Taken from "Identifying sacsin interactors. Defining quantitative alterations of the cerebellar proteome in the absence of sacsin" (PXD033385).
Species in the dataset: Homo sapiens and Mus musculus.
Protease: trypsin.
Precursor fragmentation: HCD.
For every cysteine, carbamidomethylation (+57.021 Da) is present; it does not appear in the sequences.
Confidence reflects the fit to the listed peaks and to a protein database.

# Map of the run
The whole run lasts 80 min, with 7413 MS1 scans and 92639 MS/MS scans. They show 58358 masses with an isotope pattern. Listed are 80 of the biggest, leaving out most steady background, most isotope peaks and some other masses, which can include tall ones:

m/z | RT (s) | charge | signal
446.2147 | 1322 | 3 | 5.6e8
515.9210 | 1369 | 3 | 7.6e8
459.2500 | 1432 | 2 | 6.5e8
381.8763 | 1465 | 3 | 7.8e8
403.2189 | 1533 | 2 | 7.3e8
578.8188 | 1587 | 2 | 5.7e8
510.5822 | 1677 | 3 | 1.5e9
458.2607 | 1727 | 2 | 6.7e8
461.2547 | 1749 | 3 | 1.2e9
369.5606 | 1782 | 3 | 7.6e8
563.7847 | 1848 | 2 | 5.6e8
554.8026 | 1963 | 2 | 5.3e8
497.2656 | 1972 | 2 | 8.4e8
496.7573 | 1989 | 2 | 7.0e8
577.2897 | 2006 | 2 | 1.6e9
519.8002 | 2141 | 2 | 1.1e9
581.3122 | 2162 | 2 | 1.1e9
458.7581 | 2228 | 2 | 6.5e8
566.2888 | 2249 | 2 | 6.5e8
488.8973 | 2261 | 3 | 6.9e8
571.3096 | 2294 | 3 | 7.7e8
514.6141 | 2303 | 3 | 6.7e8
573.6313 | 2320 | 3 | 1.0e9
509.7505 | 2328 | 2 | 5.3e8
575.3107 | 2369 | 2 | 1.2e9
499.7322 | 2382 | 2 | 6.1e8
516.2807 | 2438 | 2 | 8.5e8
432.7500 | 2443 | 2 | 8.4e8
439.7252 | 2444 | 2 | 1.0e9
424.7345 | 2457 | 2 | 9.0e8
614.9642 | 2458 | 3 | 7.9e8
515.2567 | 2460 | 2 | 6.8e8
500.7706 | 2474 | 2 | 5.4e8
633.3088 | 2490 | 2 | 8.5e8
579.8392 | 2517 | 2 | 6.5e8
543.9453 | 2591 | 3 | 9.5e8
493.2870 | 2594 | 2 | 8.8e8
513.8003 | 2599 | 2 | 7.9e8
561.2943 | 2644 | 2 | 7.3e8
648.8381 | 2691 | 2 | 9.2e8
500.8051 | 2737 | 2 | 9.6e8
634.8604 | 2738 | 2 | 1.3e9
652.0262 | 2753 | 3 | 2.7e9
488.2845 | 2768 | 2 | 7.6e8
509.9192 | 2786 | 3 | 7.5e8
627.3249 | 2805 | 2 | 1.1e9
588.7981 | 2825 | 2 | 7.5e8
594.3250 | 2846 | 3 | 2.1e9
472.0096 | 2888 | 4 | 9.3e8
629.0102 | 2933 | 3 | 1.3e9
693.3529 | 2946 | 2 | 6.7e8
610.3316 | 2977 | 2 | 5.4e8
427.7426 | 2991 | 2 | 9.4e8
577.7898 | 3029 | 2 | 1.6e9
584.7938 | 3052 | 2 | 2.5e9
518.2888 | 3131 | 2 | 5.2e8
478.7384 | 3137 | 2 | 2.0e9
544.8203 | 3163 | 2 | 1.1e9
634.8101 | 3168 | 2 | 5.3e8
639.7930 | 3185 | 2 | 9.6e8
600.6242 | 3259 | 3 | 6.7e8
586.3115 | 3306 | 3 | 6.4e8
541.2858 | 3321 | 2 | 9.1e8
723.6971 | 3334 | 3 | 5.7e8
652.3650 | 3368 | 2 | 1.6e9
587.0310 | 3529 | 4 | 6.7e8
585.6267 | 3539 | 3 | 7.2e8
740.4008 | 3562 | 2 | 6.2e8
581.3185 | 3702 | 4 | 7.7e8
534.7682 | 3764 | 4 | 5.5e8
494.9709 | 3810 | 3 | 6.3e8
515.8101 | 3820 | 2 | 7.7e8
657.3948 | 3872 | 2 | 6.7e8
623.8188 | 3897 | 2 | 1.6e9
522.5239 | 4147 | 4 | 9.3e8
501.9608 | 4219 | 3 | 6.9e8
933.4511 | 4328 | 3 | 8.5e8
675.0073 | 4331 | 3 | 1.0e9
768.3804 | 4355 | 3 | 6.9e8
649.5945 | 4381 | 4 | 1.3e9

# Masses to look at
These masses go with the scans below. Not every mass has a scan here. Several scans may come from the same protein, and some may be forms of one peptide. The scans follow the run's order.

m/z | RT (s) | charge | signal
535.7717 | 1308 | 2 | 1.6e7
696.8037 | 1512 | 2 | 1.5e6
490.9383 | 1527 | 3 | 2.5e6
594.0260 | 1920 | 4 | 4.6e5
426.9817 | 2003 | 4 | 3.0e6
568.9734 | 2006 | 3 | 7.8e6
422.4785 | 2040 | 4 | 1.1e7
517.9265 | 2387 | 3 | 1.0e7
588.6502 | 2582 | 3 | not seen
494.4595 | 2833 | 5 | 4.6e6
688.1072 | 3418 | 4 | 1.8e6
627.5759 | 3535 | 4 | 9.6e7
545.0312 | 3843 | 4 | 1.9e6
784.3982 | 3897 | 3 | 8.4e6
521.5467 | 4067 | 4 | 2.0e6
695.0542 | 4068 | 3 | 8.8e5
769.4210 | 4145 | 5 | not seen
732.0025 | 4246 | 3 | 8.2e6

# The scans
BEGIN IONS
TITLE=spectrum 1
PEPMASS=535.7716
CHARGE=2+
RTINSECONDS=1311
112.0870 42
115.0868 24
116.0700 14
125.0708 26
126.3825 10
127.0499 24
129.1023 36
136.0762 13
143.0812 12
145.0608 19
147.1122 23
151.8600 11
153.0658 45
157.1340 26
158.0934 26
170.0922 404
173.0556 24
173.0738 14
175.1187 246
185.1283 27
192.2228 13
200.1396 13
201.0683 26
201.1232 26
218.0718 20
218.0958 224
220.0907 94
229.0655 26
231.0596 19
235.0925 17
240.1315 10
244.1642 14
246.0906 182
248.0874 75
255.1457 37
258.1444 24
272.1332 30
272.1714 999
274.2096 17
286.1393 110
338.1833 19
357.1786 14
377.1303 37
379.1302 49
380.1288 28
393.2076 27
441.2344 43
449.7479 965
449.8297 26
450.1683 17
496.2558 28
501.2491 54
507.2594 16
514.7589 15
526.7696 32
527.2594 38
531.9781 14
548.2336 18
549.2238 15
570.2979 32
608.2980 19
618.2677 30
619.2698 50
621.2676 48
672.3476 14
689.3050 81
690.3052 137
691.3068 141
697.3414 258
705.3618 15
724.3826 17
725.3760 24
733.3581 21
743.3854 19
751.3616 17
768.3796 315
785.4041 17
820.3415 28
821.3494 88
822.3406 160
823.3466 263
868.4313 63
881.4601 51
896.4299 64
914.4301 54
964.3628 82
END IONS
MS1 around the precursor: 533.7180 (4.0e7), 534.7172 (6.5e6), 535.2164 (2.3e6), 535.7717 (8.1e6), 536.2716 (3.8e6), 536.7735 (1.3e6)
Peak identities: [(175.1187, "y1 +R"), (338.1833, "y2 +Y"), (501.2491, "y3 +Y"), (785.4041, "y6 +AGR"), (393.2076, "y6++"), (449.7479, "y7++ +L"), (507.2594, "y8++ +D"), (173.0556, "b2 +GD"), (286.1393, "b3 +L"), (357.1786, "b4 +A"), (570.2979, "b6 +GR"), (733.3581, "b7 +Y"), (896.4299, "b8 +Y"), (158.0934, "y1-NH3"), (697.3414, "y5-NH3"), (768.3796, "y6-NH3"), (881.4601, "y7-NH3"), (441.2344, "y7-NH3++"), (145.0608, "a2"), (258.1444, "a3"), (868.4313, "a8"), (526.7696, "prec-H2O++"), (527.2594, "prec-NH3++"), (112.0870, "immonium R-NH3"), (136.0762, "immonium Y")]
First choice: GDLAGRYYR
Reliability: 99%

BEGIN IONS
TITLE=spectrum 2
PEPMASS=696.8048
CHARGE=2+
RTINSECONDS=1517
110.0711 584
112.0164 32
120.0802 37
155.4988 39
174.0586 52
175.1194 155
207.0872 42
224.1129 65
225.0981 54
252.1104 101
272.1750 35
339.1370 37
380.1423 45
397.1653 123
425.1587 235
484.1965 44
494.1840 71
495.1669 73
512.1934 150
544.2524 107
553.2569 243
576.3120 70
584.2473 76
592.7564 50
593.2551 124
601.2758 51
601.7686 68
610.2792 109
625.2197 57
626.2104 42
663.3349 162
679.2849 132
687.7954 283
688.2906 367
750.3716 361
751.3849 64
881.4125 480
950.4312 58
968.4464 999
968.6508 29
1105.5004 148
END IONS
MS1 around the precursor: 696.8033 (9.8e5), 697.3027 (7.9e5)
Peak identities: [(175.1194, "y1 +R"), (576.3120, "y6"), (663.3349, "y7 +S"), (750.3716, "y8 +S"), (881.4125, "y9 +M"), (968.4464, "y10 +S"), (1105.5004, "y11 +H"), (553.2569, "y11++"), (610.2792, "y12++ +N"), (174.0586, "b1 +(ac)-M"), (425.1587, "b3 +NH"), (512.1934, "b4 +S"), (950.4312, "y10-H2O"), (544.2524, "y11-H2O++"), (601.2758, "y12-H2O++"), (601.7686, "y12-NH3++"), (494.1840, "b4-H2O"), (495.1669, "b4-NH3"), (625.2197, "b5-H2O"), (626.2104, "b5-NH3"), (397.1653, "a3"), (484.1965, "a4"), (687.7954, "prec-H2O++"), (688.2906, "prec-NH3++"), (207.0872, "HS-H2O internal"), (224.1129, "NH-CO internal"), (225.0981, "HS internal"), (252.1104, "NH internal"), (110.0711, "immonium H")]
First choice: (ac)-MNHSMSSGSGSLR
Reliability: 99%

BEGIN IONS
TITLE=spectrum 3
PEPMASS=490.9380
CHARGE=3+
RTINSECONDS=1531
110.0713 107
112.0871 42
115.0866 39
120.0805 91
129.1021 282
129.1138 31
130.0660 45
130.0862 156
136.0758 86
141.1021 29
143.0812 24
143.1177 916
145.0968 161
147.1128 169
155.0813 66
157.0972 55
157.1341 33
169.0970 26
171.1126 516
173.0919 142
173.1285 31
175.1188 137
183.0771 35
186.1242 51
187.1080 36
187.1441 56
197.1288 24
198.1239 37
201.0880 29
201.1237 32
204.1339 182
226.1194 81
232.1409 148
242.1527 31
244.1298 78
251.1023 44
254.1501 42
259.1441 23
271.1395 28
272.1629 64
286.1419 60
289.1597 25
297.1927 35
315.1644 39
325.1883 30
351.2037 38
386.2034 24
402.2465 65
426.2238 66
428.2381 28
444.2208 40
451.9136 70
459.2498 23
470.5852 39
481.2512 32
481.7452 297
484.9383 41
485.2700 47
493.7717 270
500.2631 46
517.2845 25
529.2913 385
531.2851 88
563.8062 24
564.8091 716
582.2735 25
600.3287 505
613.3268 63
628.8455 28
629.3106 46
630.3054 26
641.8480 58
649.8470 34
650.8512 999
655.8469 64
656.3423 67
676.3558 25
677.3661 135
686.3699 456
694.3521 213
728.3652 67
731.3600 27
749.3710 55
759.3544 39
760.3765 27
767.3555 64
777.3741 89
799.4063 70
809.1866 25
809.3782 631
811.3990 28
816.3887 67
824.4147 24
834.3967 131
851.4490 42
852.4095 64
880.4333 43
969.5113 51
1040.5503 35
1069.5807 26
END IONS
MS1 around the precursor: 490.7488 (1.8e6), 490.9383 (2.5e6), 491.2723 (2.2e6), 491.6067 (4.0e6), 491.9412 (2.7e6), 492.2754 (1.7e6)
Peak identities: [(175.1188, "y1 +R"), (232.1409, "y2 +G"), (517.2845, "y4 +RE"), (259.1441, "y4++"), (493.7717, "y9++"), (529.2913, "y10++ +A"), (564.8091, "y11++ +A"), (600.3287, "y12++ +A"), (650.8512, "y13++ +T"), (686.3699, "y14++ +A"), (171.1126, "b2 +VA"), (272.1629, "b3 +T"), (485.2700, "b6 +AAA"), (728.3652, "y6-NH3"), (799.4063, "y7-NH3"), (969.5113, "y9-NH3"), (1040.5503, "y10-NH3"), (641.8480, "y13-H2O++"), (677.3661, "y14-H2O++"), (254.1501, "b3-H2O"), (325.1883, "b4-H2O"), (143.1177, "a2"), (484.9383, "prec-H2O+++"), (115.0866, "AA-CO internal"), (143.0812, "AA internal"), (145.0968, "AT-CO internal"), (155.0813, "AT-H2O internal"), (173.0919, "AT internal"), (226.1194, "ATA-H2O internal"), (244.1298, "ATA internal"), (271.1395, "AAAG internal"), (315.1644, "ATAA internal"), (112.0871, "immonium R-NH3"), (129.1138, "immonium R")]
First choice: VATAAAGLAVEREGR
Reliability: 99%

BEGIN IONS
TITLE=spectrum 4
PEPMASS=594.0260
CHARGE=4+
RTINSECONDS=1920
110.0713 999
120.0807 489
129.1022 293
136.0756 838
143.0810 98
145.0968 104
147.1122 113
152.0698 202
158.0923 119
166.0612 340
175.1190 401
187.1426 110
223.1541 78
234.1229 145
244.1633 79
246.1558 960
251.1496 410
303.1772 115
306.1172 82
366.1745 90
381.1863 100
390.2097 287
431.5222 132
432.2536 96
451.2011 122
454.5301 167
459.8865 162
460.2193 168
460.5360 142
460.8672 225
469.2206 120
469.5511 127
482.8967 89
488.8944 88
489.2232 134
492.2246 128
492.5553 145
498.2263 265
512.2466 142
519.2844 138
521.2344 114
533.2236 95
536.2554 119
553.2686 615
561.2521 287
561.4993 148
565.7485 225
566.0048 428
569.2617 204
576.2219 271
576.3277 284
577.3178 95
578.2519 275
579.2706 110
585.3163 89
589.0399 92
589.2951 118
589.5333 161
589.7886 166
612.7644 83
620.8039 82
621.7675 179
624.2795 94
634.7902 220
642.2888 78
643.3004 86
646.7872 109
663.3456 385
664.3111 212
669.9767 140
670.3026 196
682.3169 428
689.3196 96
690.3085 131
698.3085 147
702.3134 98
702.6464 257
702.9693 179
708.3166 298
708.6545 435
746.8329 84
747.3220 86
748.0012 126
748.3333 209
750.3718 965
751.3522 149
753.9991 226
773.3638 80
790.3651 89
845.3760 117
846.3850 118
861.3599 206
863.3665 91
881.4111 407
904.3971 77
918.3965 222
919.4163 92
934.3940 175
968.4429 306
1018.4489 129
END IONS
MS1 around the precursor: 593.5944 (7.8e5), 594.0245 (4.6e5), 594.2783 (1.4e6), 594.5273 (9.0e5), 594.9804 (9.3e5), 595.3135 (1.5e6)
Relative to scan 2, the neutral mass is about 980.48 Da heavier. Shared peaks include that scan's y1, y7, y8, y9 and y10.
Peak identities: [(175.1190, "y1 +R"), (432.2536, "y4 +GSL"), (519.2844, "y5 +S"), (663.3456, "y7 +SG"), (750.3718, "y8 +S"), (881.4111, "y9 +M"), (968.4429, "y10 +S"), (669.9767, "y18+++"), (708.3166, "y19+++ +D"), (753.9991, "y20+++ +H"), (251.1496, "b2 +IH"), (366.1745, "b3 +D"), (512.2466, "b8++"), (634.7902, "b10++ +MN"), (469.2206, "b11+++ +H"), (746.8329, "b12++ +S"), (498.2263, "b12+++"), (158.0923, "y1-NH3"), (861.3599, "y16-NH3++"), (569.2617, "b9-NH3++"), (223.1541, "a2"), (589.5333, "prec-H2O++++"), (110.0713, "immonium H"), (469.5511, "b11+++ 13C"), (589.7886, "prec-H2O++++ 13C"), (708.6545, "y19+++ 13C")]
First choice: IHDLREQMMNHSMSSGSGSLR
Reliability: 99%

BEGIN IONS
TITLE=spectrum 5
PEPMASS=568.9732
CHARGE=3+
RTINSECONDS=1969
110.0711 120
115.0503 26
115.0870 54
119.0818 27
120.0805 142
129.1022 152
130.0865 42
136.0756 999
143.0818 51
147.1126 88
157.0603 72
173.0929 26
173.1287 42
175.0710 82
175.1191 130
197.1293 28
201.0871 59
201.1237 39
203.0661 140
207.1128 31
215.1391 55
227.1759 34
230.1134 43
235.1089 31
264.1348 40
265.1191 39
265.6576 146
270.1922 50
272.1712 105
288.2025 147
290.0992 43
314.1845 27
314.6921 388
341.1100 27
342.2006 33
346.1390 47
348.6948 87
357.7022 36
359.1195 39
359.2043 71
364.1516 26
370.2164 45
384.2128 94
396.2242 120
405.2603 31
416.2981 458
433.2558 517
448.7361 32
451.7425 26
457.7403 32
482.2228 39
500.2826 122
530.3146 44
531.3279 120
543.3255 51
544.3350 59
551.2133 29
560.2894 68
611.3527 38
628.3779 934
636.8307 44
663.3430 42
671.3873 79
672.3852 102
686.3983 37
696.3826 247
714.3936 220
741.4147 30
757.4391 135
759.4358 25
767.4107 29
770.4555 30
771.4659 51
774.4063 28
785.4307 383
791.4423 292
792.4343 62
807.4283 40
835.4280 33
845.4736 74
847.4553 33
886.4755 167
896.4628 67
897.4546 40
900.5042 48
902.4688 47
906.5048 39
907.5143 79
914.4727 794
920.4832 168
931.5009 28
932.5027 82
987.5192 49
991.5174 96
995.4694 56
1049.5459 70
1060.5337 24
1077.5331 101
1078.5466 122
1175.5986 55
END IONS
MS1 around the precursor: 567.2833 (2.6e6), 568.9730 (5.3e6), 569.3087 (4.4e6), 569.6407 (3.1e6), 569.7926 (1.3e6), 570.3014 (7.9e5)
Peak identities: [(147.1126, "y1 +K"), (416.2981, "y3 +LR"), (531.3279, "y4 +D"), (628.3779, "y5 +P"), (314.6921, "y5++"), (791.4423, "y6 +Y"), (396.2242, "y6++"), (920.4832, "y7 +E"), (991.5174, "y8 +A"), (1078.5466, "y9 +S"), (1175.5986, "y10 +P"), (636.8307, "y11++ +P"), (270.1922, "b2 +RL"), (433.2558, "b3 +Y"), (265.6576, "b4++ +P"), (314.1845, "b5++ +P"), (714.3936, "b6 +S"), (357.7022, "b6++"), (785.4307, "b7 +A"), (914.4727, "b8 +E"), (457.7403, "b8++"), (1077.5331, "b9 +Y"), (129.1022, "y1-H2O"), (130.0865, "y1-NH3"), (611.3527, "y5-NH3"), (902.4688, "y7-H2O"), (451.7425, "y7-H2O++"), (1060.5337, "y9-H2O"), (696.3826, "b6-H2O"), (348.6948, "b6-H2O++"), (384.2128, "b7-H2O++"), (896.4628, "b8-H2O"), (897.4546, "b8-NH3"), (448.7361, "b8-H2O++"), (405.2603, "a3"), (686.3983, "a6"), (757.4391, "a7"), (886.4755, "a8"), (1049.5459, "a9"), (173.0929, "AE-CO internal"), (201.0871, "AE internal"), (346.1390, "AEY-H2O internal"), (364.1516, "AEY internal"), (482.2228, "PPSAE internal"), (136.0756, "immonium Y")]
First choice: RLYPPSAEYPDLRK
Reliability: 99%

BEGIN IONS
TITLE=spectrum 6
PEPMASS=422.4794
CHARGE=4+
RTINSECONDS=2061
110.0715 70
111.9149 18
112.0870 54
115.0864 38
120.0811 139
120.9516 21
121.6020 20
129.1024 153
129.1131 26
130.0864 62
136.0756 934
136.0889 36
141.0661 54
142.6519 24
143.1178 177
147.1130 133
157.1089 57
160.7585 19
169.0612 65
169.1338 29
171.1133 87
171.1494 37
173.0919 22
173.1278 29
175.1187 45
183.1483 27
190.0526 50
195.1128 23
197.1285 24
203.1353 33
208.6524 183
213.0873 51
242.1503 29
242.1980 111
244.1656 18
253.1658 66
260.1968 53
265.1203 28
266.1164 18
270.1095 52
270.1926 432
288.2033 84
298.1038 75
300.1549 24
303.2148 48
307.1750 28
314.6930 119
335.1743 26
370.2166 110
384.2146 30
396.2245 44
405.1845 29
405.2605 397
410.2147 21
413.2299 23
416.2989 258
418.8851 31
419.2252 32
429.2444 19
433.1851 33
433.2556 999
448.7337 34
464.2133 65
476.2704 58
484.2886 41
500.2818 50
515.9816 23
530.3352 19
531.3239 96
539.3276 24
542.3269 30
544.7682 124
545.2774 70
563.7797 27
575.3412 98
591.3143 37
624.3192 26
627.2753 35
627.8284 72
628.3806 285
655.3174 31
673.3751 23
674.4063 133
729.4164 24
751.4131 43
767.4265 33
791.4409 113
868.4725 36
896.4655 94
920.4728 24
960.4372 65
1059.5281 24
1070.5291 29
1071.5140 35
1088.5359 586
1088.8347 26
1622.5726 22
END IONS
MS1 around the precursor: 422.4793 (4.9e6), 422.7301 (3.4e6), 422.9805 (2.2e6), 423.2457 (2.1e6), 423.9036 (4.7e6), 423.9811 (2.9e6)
Relative to scan 5, the neutral mass is about 18.01 Da lighter. Shared peaks include that scan's b3, y1, y3, y4, y5, y5++, y6 and y6++. Moved by the same mass, divided by the ion's charge: that scan's b7 to 767.4265, b8 to 896.4655, b8++ to 448.7337, b9 to 1059.5281, y11++ to 627.8284.
Peak identities: [(147.1130, "y1 +K"), (303.2148, "y2 +R"), (416.2989, "y3 +L"), (208.6524, "y3++"), (531.3239, "y4 +D"), (628.3806, "y5 +P"), (314.6930, "y5++"), (791.4409, "y6 +Y"), (396.2245, "y6++"), (627.8284, "y11++"), (418.8851, "y11+++"), (270.1926, "b2 +RL"), (433.2556, "b3 +Y"), (767.4265, "b7"), (384.2146, "b7++"), (896.4655, "b8 +E"), (448.7337, "b8++"), (1059.5281, "b9 +Y"), (129.1024, "y1-H2O"), (130.0864, "y1-NH3"), (253.1658, "b2-NH3"), (129.1131, "a1"), (242.1980, "a2"), (405.2605, "a3"), (868.4725, "a8"), (141.0661, "S(-h2o)A internal"), (195.1128, "PP internal"), (213.0873, "PD internal"), (270.1095, "S(-h2o)AE internal"), (335.1743, "PPS(-h2o)A internal"), (464.2133, "PPS(-h2o)AE internal"), (627.2753, "PPS(-h2o)AEY internal"), (112.0870, "immonium R-NH3"), (136.0756, "immonium Y")]
First choice: RLYPPS(-h2o)AEYPDLRK
Reliability: 85%

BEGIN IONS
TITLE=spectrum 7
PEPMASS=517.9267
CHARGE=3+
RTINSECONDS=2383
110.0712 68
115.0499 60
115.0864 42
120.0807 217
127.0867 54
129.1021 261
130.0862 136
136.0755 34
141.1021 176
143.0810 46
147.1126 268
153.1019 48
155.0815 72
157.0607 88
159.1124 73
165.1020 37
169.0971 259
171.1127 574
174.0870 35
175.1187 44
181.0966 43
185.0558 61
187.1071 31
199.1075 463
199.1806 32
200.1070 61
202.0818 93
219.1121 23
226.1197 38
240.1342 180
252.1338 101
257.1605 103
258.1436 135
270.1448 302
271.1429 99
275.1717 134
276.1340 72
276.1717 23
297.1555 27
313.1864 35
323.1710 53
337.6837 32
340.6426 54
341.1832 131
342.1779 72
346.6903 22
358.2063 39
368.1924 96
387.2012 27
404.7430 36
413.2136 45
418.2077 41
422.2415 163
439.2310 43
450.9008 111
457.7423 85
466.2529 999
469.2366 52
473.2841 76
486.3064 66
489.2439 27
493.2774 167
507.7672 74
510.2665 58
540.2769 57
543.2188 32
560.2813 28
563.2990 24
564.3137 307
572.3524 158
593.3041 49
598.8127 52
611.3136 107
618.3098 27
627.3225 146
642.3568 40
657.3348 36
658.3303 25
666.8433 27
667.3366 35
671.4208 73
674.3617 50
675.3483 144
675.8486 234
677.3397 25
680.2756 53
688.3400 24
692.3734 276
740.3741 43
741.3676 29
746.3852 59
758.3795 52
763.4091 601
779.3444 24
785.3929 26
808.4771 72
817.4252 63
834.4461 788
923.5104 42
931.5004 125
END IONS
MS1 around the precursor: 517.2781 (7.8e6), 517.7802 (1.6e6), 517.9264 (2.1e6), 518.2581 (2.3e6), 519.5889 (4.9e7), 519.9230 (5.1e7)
Peak identities: [(175.1187, "y1 +R"), (473.2841, "y4 +GQI"), (572.3524, "y5 +V"), (671.4208, "y6 +V"), (808.4771, "y7 +H"), (404.7430, "y7++"), (923.5104, "y8 +D"), (598.8127, "y10++ +SW"), (627.3225, "y11++ +G"), (675.8486, "y12++ +P"), (450.9008, "y12+++"), (202.0818, "b2 +SN"), (666.8433, "y12-H2O++"), (667.3366, "y12-NH3++"), (185.0558, "b2-NH3"), (174.0870, "a2"), (271.1429, "a3"), (110.0712, "immonium H")]
First choice: SNPGSWDHVVGQIR
Reliability: 90%

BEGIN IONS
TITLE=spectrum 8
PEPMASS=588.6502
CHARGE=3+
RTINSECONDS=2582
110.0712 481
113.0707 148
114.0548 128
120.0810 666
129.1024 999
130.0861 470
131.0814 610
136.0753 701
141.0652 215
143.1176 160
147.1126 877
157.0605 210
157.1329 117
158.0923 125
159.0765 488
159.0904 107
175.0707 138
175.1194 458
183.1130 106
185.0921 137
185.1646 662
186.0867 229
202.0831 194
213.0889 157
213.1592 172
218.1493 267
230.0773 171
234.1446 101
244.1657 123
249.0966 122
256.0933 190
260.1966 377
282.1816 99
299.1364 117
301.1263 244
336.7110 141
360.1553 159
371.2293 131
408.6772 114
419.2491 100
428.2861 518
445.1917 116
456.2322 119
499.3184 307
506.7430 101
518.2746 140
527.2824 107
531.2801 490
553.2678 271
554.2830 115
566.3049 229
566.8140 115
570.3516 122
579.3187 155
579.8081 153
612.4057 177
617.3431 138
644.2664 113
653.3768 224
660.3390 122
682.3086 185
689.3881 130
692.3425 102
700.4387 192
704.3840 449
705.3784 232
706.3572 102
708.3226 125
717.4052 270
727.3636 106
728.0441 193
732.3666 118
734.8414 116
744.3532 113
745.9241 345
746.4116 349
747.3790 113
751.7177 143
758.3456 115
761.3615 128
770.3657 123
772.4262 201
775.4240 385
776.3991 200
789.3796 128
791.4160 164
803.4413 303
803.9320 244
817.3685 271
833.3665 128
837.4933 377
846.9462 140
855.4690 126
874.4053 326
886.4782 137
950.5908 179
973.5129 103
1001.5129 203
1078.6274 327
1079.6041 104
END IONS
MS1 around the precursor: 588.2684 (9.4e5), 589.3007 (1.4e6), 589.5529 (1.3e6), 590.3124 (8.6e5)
Peak identities: [(147.1126, "y1 +K"), (260.1966, "y2 +L"), (700.4387, "y6"), (837.4933, "y7 +H"), (419.2491, "y7++"), (950.5908, "y8 +L"), (1078.6274, "y9 +Q"), (653.3768, "y11++ +NI"), (717.4052, "y13++ +GA"), (745.9241, "y14++ +G"), (803.4413, "y15++ +D"), (846.9462, "y16++ +S"), (159.0765, "b2 +AS"), (129.1024, "y1-H2O"), (130.0861, "y1-NH3"), (141.0652, "b2-H2O"), (256.0933, "b3-H2O"), (744.3532, "b15-NH3++"), (131.0814, "a2"), (186.0867, "GGA internal"), (230.0773, "DGG internal"), (110.0712, "immonium H")]
First choice: ASDGGANIQLHAQQLLK
Reliability: 99%

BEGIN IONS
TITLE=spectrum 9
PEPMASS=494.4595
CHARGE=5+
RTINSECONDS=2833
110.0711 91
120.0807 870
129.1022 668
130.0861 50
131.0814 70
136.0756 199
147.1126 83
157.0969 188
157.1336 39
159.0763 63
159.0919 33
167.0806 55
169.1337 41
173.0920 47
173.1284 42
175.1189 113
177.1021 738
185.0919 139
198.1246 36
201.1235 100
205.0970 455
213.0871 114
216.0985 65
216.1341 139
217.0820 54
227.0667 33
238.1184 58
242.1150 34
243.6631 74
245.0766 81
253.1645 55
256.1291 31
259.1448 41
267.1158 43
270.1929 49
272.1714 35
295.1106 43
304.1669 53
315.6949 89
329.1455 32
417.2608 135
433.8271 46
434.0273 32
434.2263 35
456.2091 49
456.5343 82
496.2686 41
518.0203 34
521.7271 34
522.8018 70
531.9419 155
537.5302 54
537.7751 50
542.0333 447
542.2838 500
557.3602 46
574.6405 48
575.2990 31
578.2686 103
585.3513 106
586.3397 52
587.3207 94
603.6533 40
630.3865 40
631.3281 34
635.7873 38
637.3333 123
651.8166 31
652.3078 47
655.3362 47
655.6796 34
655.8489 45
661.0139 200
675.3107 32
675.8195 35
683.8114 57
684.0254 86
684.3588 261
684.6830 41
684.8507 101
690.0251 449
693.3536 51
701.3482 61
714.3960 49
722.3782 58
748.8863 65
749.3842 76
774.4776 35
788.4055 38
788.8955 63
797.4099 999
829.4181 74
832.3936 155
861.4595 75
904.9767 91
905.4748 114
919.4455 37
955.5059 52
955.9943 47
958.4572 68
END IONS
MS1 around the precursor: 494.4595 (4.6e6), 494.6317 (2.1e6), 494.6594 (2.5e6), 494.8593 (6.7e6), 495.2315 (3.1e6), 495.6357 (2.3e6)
Peak identities: [(175.1189, "y1 +R"), (630.3865, "y4 +RWI"), (315.6949, "y4++"), (522.8018, "y8++"), (587.3207, "y9++ +E"), (655.8489, "y10++ +H"), (684.3588, "y11++ +G"), (748.8863, "y12++ +E"), (797.4099, "y13++ +P"), (531.9419, "y13+++"), (861.4595, "y14++ +K"), (574.6405, "y14+++"), (904.9767, "y15++ +S"), (603.6533, "y15+++"), (955.5059, "y16++ +T"), (637.3333, "y16+++"), (661.0139, "y17+++ +A"), (690.0251, "y18+++ +S"), (722.3782, "y19+++ +P"), (433.8271, "y19^5"), (205.0970, "b2 +GF"), (304.1669, "b3 +V"), (575.2990, "b17+++"), (788.4055, "y13-H2O++"), (788.8955, "y13-NH3++"), (542.2838, "b11-H2O++"), (177.1021, "a2"), (131.0814, "SA-CO internal"), (157.0969, "PS-CO internal"), (159.0763, "SA internal"), (167.0806, "PS-H2O internal"), (173.0920, "AT internal"), (173.1284, "SL-CO internal"), (185.0919, "PS internal"), (198.1246, "SK-H2O internal"), (201.1235, "SL internal"), (216.1341, "SK internal"), (217.0820, "ES internal"), (238.1184, "PSA-H2O internal"), (256.1291, "PSA internal"), (110.0711, "immonium H"), (120.0807, "immonium F"), (159.0919, "immonium W"), (434.0273, "y19^5 13C"), (434.2263, "y19^5 13C2"), (749.3842, "y12++ 13C"), (905.4748, "y15++ 13C")]
First choice: GFVPSATSKPEGHESLVDRWIR
Reliability: 99%
Looks chimeric with: LRFPAEDEFPDLSSHNNHM(ox)AK [z=5] - y1 147.1126, b2 270.1929, b3 417.2608, b5 585.3513, b6 714.3960, b7 829.4181

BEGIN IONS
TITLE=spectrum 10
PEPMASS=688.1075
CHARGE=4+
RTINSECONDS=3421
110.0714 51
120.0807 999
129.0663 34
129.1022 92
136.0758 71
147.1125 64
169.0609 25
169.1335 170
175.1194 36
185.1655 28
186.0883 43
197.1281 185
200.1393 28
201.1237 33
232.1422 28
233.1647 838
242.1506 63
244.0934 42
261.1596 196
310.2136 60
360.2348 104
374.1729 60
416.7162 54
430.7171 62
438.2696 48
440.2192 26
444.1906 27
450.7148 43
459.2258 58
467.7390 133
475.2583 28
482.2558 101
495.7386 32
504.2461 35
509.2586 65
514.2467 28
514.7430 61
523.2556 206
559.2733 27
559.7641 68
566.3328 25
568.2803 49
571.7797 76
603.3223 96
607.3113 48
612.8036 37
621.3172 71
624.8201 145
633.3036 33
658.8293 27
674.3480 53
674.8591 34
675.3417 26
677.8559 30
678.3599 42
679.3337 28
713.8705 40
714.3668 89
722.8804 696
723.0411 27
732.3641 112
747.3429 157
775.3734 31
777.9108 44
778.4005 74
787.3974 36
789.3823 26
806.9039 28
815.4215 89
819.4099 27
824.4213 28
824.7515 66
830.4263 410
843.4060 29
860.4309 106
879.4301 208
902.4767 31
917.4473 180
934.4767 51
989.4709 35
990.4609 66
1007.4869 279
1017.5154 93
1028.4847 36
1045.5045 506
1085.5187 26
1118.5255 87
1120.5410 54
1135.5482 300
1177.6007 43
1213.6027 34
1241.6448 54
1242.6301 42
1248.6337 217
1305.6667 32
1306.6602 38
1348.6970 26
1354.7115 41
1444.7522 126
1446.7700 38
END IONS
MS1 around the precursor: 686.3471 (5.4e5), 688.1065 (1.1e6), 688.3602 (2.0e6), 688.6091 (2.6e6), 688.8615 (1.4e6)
Peak identities: [(147.1125, "y1 +K"), (360.2348, "y3 +GR"), (475.2583, "y4 +D"), (603.3223, "y5 +Q"), (732.3641, "y6 +E"), (879.4301, "y7 +F"), (440.2192, "y7++"), (1135.5482, "y9 +QQ"), (568.2803, "y9++"), (1248.6337, "y10 +I"), (624.8201, "y10++"), (674.3480, "y11++ +V"), (1444.7522, "y12 +P"), (722.8804, "y12++"), (482.2558, "y12+++"), (815.4215, "y14++ +GQ"), (830.4263, "y21+++"), (261.1596, "b2 +FL"), (1007.4869, "b8"), (504.2461, "b8++"), (1177.6007, "b10 +LG"), (1305.6667, "b11 +Q"), (129.1022, "y1-H2O"), (1118.5255, "y9-NH3"), (559.2733, "y9-H2O++"), (559.7641, "y9-NH3++"), (713.8705, "y12-H2O++"), (777.9108, "y13-H2O++"), (778.4005, "y13-NH3++"), (806.9039, "y14-NH3++"), (775.3734, "b6-NH3"), (990.4609, "b8-NH3"), (495.7386, "b8-NH3++"), (233.1647, "a2"), (169.1335, "PV-CO internal"), (186.0883, "GQ internal"), (197.1281, "PV internal"), (242.1506, "IQ internal"), (244.0934, "QD internal"), (310.2136, "PVI internal"), (438.2696, "QPVI internal"), (566.3328, "PVIQQ internal"), (747.3429, "PYRDTN internal"), (120.0807, "immonium F"), (136.0758, "immonium Y"), (1306.6602, "b11 13C")]
First choice: FLPYRDTNLGQPVIQQFEQDGRK
Reliability: 99%

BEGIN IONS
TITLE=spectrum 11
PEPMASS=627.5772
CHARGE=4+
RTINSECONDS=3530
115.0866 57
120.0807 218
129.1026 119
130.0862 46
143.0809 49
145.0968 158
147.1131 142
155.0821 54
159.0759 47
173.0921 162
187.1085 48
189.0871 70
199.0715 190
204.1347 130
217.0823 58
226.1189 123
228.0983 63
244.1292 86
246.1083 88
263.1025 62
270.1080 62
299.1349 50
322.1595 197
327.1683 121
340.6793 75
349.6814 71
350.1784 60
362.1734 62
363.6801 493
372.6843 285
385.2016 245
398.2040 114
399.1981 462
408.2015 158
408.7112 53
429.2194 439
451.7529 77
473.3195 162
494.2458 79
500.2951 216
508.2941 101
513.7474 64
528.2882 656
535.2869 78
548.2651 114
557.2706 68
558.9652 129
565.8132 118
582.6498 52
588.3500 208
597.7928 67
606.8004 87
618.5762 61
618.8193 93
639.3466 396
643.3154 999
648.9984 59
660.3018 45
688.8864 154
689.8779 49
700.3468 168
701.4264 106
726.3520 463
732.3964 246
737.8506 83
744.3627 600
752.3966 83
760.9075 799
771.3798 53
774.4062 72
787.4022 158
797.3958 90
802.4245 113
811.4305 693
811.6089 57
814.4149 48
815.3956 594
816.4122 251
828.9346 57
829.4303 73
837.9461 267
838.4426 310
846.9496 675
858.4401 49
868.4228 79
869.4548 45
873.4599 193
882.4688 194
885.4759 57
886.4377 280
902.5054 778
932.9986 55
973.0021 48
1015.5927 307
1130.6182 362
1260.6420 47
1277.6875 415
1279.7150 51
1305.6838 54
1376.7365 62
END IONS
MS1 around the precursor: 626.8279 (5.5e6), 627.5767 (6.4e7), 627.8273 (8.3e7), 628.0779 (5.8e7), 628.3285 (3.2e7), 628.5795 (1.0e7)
Peak identities: [(147.1131, "y1 +K"), (204.1347, "y2 +G"), (473.3195, "y4 +RL"), (588.3500, "y5 +D"), (701.4264, "y6 +L"), (902.5054, "y8 +SN"), (451.7529, "y8++"), (1015.5927, "y9 +I"), (508.2941, "y9++"), (1130.6182, "y10 +D"), (565.8132, "y10++"), (1277.6875, "y11 +F"), (639.3466, "y11++"), (1376.7365, "y12 +V"), (688.8864, "y12++"), (732.3964, "y13++ +S"), (760.9075, "y14++ +G"), (811.4305, "y15++ +T"), (846.9496, "y16++ +A"), (882.4688, "y17++ +A"), (932.9986, "y18++ +T"), (429.2194, "b5"), (528.2882, "b6 +V"), (643.3154, "b7 +D"), (322.1595, "b7++"), (744.3627, "b8 +T"), (372.6843, "b8++"), (815.3956, "b9 +A"), (408.2015, "b9++"), (886.4377, "b10 +A"), (494.2458, "b11++ +T"), (129.1026, "y1-H2O"), (130.0862, "y1-NH3"), (187.1085, "y2-NH3"), (885.4759, "y8-NH3"), (1260.6420, "y11-NH3"), (752.3966, "y14-NH3++"), (802.4245, "y15-H2O++"), (837.9461, "y16-H2O++"), (838.4426, "y16-NH3++"), (873.4599, "y17-H2O++"), (726.3520, "b8-H2O"), (363.6801, "b8-H2O++"), (797.3958, "b9-H2O"), (399.1981, "b9-H2O++"), (868.4228, "b10-H2O"), (513.7474, "b12-H2O++"), (557.2706, "b13-H2O++"), (606.8004, "b14-H2O++"), (737.8506, "b16-H2O++"), (500.2951, "a6"), (787.4022, "a9"), (858.4401, "a10"), (115.0866, "AA-CO internal"), (143.0809, "AA internal"), (145.0968, "TA-CO internal"), (155.0821, "TA-H2O internal"), (159.0759, "GT internal"), (173.0921, "TA internal"), (189.0871, "DT-CO internal"), (199.0715, "DT-H2O internal"), (217.0823, "DT internal"), (226.1189, "TAA-H2O internal"), (228.0983, "TGS-H2O internal"), (244.1292, "TAA internal"), (246.1083, "TGS internal"), (263.1025, "FD internal"), (362.1734, "VFD internal"), (120.0807, "immonium F")]
First choice: RGTGGVDTAATGSVFDISNLDRLGK
Reliability: 99%

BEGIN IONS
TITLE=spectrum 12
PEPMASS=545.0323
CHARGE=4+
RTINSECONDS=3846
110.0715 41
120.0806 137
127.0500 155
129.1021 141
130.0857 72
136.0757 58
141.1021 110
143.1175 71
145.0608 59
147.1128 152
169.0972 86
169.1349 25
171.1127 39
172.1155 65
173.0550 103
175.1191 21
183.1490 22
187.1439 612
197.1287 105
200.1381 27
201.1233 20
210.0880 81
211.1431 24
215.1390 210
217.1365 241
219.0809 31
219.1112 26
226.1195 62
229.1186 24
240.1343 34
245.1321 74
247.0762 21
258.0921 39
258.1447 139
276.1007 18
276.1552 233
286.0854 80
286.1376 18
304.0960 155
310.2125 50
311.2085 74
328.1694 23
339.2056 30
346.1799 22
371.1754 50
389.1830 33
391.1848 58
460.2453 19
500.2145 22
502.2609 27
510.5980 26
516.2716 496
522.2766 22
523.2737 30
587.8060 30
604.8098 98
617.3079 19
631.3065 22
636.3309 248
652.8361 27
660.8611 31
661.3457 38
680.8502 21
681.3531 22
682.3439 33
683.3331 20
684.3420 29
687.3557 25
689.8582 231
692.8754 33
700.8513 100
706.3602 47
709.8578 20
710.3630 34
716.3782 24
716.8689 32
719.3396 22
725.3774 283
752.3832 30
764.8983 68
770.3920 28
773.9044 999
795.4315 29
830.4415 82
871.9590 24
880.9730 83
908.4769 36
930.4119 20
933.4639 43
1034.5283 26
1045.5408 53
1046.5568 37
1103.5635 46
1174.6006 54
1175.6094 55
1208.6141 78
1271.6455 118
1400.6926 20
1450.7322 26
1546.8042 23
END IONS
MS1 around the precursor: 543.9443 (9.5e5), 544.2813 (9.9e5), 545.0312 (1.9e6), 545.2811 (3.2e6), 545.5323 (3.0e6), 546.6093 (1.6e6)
Peak identities: [(147.1128, "y1 +K"), (276.1552, "y2 +E"), (391.1848, "y3 +D"), (752.3832, "y6 +FTL"), (908.4769, "y7 +R"), (1045.5408, "y8 +H"), (523.2737, "y8++"), (1208.6141, "y9 +Y"), (604.8098, "y9++"), (661.3457, "y10++ +I"), (689.8582, "y11++ +G"), (460.2453, "y11+++"), (725.3774, "y12++ +A"), (1546.8042, "y13 +P"), (773.9044, "y13++"), (516.2716, "y13+++"), (830.4415, "y14++ +L"), (880.9730, "y15++ +T"), (173.0550, "b2 +GD"), (304.0960, "b3 +M"), (631.3065, "b6 +ITL"), (129.1021, "y1-H2O"), (130.0857, "y1-NH3"), (258.1447, "y2-H2O"), (652.8361, "y10-NH3++"), (680.8502, "y11-H2O++"), (681.3531, "y11-NH3++"), (716.3782, "y12-H2O++"), (716.8689, "y12-NH3++"), (764.8983, "y13-H2O++"), (871.9590, "y15-H2O++"), (286.0854, "b3-H2O"), (500.2145, "b5-H2O"), (710.3630, "b7-H2O"), (145.0608, "a2"), (276.1007, "a3"), (141.1021, "PA-CO internal"), (143.1175, "GI-CO internal"), (169.0972, "PA internal"), (171.1127, "GI internal"), (183.1490, "LP-CO internal"), (187.1439, "IT-CO internal"), (197.1287, "IT-H2O internal"), (201.1233, "LD-CO internal"), (211.1431, "LP internal"), (215.1390, "IT internal"), (217.1365, "MI-CO internal"), (219.0809, "DM-CO internal"), (226.1195, "PAG internal"), (229.1186, "LD internal"), (245.1321, "MI internal"), (247.0762, "DM internal"), (328.1694, "MIT-H2O internal"), (346.1799, "MIT internal"), (110.0715, "immonium H"), (120.0806, "immonium F"), (136.0757, "immonium Y")]
First choice: GDMITLPAGIYHRFTLDEK
Reliability: 99%

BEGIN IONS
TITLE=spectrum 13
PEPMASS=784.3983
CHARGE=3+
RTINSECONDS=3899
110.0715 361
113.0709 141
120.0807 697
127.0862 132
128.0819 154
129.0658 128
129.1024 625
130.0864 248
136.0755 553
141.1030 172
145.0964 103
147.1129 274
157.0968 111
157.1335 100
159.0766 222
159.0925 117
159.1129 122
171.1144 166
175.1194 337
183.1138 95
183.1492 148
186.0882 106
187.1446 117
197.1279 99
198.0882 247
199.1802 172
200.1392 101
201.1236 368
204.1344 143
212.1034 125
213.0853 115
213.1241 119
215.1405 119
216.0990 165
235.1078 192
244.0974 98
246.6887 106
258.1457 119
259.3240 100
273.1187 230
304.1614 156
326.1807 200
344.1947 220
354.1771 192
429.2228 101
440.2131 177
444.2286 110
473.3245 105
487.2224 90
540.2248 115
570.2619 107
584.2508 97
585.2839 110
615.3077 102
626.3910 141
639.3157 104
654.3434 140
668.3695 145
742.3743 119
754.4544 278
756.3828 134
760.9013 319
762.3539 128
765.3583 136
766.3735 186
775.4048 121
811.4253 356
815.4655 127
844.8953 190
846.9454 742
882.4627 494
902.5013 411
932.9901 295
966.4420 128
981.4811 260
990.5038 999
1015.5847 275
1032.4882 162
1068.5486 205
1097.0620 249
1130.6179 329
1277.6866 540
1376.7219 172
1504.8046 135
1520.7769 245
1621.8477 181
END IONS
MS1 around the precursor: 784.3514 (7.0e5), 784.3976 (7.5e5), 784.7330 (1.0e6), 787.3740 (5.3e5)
Against scan 11, the neutral mass is about 156.11 Da lighter. The peaks in common include scan 11's y9, y10, y11, y14++, y15++, y16++, y17++ and y18++. Shifted by that mass: scan 11's b5 to 273.1187 (b4 here).
Peak identities: [(147.1129, "y1 +K"), (204.1344, "y2 +G"), (159.1129, "y3++ +L"), (473.3245, "y4 +R"), (815.4655, "y7 +NLD"), (902.5013, "y8 +S"), (1015.5847, "y9 +I"), (1130.6179, "y10 +D"), (1277.6866, "y11 +F"), (1520.7769, "y14 +GSV"), (760.9013, "y14++"), (1621.8477, "y15 +T"), (811.4253, "y15++"), (846.9454, "y16++ +A"), (882.4627, "y17++ +A"), (932.9901, "y18++ +T"), (990.5038, "y19++ +D"), (1068.5486, "y21++ +GV"), (1097.0620, "y22++ +G"), (159.0766, "b2 +GT"), (216.0990, "b3 +G"), (273.1187, "b4 +G"), (487.2224, "b6 +VD"), (129.1024, "y1-H2O"), (130.0864, "y1-NH3"), (981.4811, "y19-H2O++"), (198.0882, "b3-H2O"), (354.1771, "b5-H2O"), (570.2619, "b7-H2O"), (157.0968, "GV internal"), (171.1144, "LG internal"), (183.1138, "IS-H2O internal"), (201.1236, "IS internal"), (120.0807, "immonium F")]
First choice: GTGGVDTAATGSVFDISNLDRLGK
Reliability: 99%

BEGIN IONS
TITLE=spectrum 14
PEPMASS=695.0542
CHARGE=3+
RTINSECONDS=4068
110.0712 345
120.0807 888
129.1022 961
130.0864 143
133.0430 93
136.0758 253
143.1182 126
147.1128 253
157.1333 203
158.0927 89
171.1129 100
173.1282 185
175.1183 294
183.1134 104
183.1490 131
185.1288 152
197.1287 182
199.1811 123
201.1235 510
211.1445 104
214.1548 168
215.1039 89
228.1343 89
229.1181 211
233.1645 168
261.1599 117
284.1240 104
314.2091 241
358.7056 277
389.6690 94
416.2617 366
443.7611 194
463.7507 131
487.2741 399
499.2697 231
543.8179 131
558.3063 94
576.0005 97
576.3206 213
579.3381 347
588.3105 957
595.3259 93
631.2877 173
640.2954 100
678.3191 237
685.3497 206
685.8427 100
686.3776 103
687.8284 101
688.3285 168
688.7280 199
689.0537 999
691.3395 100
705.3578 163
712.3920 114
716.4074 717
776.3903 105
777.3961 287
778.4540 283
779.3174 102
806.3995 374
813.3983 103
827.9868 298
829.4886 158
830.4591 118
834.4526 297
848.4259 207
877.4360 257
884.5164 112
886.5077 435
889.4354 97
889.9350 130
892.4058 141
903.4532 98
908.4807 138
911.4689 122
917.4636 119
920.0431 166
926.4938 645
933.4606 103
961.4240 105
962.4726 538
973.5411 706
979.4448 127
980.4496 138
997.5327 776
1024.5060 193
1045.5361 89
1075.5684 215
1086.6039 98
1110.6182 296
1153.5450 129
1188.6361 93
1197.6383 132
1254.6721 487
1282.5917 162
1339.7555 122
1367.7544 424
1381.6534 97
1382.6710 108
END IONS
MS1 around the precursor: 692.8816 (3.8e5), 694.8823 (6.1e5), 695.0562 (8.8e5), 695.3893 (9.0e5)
Peak identities: [(175.1183, "y1 +R"), (416.2617, "y4 +LAG"), (588.3105, "y6 +GD"), (716.4074, "y7 +K"), (358.7056, "y7++"), (829.4886, "y8 +L"), (886.5077, "y9 +G"), (443.7611, "y9++"), (973.5411, "y10 +S"), (487.2741, "y10++"), (543.8179, "y11++ +L"), (579.3381, "y12++ +A"), (686.3776, "y14++ +VD"), (576.0005, "y17+++ +RVV"), (229.1181, "b2 +EV"), (712.3920, "b6"), (926.4938, "b8 +VD"), (463.7507, "b8++"), (997.5327, "b9 +A"), (499.2697, "b9++"), (1110.6182, "b10 +L"), (1197.6383, "b11 +S"), (1254.6721, "b12 +G"), (1367.7544, "b13 +L"), (834.4526, "b16++ +KGD"), (158.0927, "y1-NH3"), (595.3259, "b5-H2O"), (908.4807, "b8-H2O"), (201.1235, "a2"), (1339.7555, "a13"), (689.0537, "prec-H2O+++"), (143.1182, "GL-CO internal"), (157.1333, "AL-CO internal"), (171.1129, "GL internal"), (185.1288, "AL internal"), (215.1039, "VD internal")]
First choice: EVERVVVDALSGLKGDLAGR
Reliability: 99%

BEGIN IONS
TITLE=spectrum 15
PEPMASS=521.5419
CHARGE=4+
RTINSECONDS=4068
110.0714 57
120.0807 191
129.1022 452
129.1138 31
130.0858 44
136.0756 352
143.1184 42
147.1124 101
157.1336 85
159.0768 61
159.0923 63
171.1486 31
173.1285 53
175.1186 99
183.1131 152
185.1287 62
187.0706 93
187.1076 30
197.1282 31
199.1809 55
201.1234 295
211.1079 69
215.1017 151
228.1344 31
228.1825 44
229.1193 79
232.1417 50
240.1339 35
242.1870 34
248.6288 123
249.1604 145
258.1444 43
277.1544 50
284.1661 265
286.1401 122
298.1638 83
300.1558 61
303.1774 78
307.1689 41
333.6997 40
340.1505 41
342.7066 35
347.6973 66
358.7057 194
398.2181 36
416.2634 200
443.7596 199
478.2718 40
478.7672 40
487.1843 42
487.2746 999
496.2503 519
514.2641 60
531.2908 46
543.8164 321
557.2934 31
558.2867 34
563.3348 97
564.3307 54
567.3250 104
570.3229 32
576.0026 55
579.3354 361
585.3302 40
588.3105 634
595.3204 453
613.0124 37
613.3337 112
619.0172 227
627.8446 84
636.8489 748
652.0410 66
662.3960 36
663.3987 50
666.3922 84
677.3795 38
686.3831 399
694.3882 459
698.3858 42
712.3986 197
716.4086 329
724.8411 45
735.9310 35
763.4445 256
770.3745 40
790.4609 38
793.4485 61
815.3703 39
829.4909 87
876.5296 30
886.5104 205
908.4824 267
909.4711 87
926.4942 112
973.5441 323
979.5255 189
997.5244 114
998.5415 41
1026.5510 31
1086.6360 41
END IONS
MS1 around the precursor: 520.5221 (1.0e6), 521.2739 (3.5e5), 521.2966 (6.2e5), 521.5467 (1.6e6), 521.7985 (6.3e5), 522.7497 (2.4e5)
The same neutral mass as scan 14, at another charge and at about the same time. Shared peaks include that scan's y9, y9++, y10, y10++, y11++, y12++, y14++ and y17+++.
Peak identities: [(175.1186, "y1 +R"), (232.1417, "y2 +G"), (303.1774, "y3 +A"), (416.2634, "y4 +L"), (531.2908, "y5 +D"), (588.3105, "y6 +G"), (716.4086, "y7 +K"), (358.7057, "y7++"), (829.4909, "y8 +L"), (886.5104, "y9 +G"), (443.7596, "y9++"), (973.5441, "y10 +S"), (487.2746, "y10++"), (1086.6360, "y11 +L"), (543.8164, "y11++"), (579.3354, "y12++ +A"), (636.8489, "y13++ +D"), (686.3831, "y14++ +V"), (576.0026, "y17+++ +RVV"), (619.0172, "y18+++ +E"), (652.0410, "y19+++ +V"), (229.1193, "b2 +EV"), (514.2641, "b4 +ER"), (613.3337, "b5 +V"), (307.1689, "b5++"), (712.3986, "b6 +V"), (926.4942, "b8 +VD"), (997.5244, "b9 +A"), (627.8446, "b12++ +LSG"), (478.2718, "y10-H2O++"), (478.7672, "y10-NH3++"), (677.3795, "y14-H2O++"), (211.1079, "b2-H2O"), (340.1505, "b3-H2O"), (496.2503, "b4-H2O"), (248.6288, "b4-H2O++"), (595.3204, "b5-H2O"), (298.1638, "b5-H2O++"), (694.3882, "b6-H2O"), (347.6973, "b6-H2O++"), (793.4485, "b7-H2O"), (908.4824, "b8-H2O"), (909.4711, "b8-NH3"), (979.5255, "b9-H2O"), (201.1234, "a2"), (157.1336, "AL-CO internal"), (159.0768, "DA-CO internal"), (185.1287, "AL internal"), (187.0706, "DA internal"), (187.1076, "VD-CO internal"), (215.1017, "VD internal"), (240.1339, "LSG-H2O internal"), (242.1870, "LK internal"), (258.1444, "LSG internal"), (286.1401, "VDA internal"), (300.1558, "DAL internal"), (129.1138, "immonium R")]
First choice: EVERVVVDALSGLKGDLAGR
Reliability: 99%

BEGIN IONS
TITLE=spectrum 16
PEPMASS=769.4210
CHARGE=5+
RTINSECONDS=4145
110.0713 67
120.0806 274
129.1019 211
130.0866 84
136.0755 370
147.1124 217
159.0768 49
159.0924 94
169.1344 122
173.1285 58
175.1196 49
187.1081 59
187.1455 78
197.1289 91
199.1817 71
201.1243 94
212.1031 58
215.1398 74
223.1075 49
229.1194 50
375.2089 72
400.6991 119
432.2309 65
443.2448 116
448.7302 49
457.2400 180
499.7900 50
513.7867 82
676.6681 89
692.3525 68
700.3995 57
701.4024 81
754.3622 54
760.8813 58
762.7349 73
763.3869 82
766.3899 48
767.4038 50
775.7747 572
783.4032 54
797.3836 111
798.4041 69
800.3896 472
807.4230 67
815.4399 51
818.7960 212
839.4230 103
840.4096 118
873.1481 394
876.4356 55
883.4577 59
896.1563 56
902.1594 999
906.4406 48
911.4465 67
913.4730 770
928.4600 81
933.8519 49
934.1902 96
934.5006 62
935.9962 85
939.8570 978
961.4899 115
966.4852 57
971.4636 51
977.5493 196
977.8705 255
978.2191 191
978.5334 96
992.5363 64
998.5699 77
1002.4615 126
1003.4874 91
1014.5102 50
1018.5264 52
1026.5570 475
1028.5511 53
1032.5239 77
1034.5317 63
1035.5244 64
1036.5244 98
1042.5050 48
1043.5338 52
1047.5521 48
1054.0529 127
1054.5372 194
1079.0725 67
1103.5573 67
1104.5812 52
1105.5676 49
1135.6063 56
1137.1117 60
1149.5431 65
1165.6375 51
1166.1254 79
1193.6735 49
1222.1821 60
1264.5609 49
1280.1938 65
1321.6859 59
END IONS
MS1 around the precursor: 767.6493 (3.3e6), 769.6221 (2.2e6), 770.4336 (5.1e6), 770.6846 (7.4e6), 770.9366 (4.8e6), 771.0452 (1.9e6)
Peak identities: [(147.1124, "y1 +K"), (375.2089, "y3 +PM"), (432.2309, "y4 +G"), (775.7747, "y20+++"), (818.7960, "y21+++ +E"), (873.1481, "y22+++ +Y"), (902.1594, "y23+++ +S"), (939.8570, "y24+++ +L"), (977.5493, "y25+++ +I"), (215.1398, "b2 +TL"), (800.3896, "b7"), (400.6991, "b7++"), (913.4730, "b8 +L"), (457.2400, "b8++"), (1026.5570, "b9 +I"), (513.7867, "b9++"), (129.1019, "y1-H2O"), (130.0866, "y1-NH3"), (197.1289, "b2-H2O"), (448.7302, "b8-NH3++"), (187.1455, "a2"), (998.5699, "a9"), (173.1285, "LS-CO internal"), (201.1243, "LS internal"), (229.1194, "DL internal"), (136.0755, "immonium Y")]
First choice: TLRGQEDLILSYEPVTRQEINYTRPVIILGPMK
Reliability: 90%

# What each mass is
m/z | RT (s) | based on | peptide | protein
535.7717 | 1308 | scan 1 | GDLAGRYYR | Ckmt1 (or a close relative)
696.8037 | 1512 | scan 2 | (ac)-MNHSMSSGSGSLR | Dlg2
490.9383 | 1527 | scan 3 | VATAAAGLAVEREGR | Syt7
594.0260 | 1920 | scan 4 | IHDLREQMMNHSMSSGSGSLR | Dlg2
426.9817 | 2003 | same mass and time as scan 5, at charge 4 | RLYPPSAEYPDLRK | Ckmt1 (or a close relative)
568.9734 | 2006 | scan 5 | RLYPPSAEYPDLRK | Ckmt1 (or a close relative)
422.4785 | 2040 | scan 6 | RLYPPS(-h2o)AEYPDLRK | Ckmt1 (or a close relative)
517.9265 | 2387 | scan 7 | SNPGSWDHVVGQIR | Syt7
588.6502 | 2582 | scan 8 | ASDGGANIQLHAQQLLK | Sik3
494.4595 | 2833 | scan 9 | GFVPSATSKPEGHESLVDRWIR | Vars1
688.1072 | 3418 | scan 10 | FLPYRDTNLGQPVIQQFEQDGRK | F3
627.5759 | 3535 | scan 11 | RGTGGVDTAATGSVFDISNLDRLGK | Ckmt1
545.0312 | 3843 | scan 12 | GDMITLPAGIYHRFTLDEK | Adi1
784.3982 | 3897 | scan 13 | GTGGVDTAATGSVFDISNLDRLGK | Ckmt1
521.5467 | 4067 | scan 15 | EVERVVVDALSGLKGDLAGR | Ckmt1 (or a close relative)
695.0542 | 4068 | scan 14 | EVERVVVDALSGLKGDLAGR | Ckmt1 (or a close relative)
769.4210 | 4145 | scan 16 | TLRGQEDLILSYEPVTRQEINYTRPVIILGPMK | Dlg2
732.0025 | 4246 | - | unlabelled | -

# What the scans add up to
- Scans 1, 5, 6, 11, 13, 14 and 15: 5 peptides of Creatine kinase U-type, mitochondrial (Ckmt1, P30275). These scans cover residues 46-59, 187-209 and 354-378 of its 418 residues. 3 of the peptides could also come from a close relative.
- Scans 2, 4 and 16: 3 peptides of Disks large homolog 2 (Dlg2, Q91XM9). These scans cover residues 512-532 and 640-672 of its 852 residues.
- Scans 3 and 7: 2 peptides of Synaptotagmin-7 (Syt7, A0A498WGM0). These scans cover residues 125-139 and 292-305 of its 687 residues.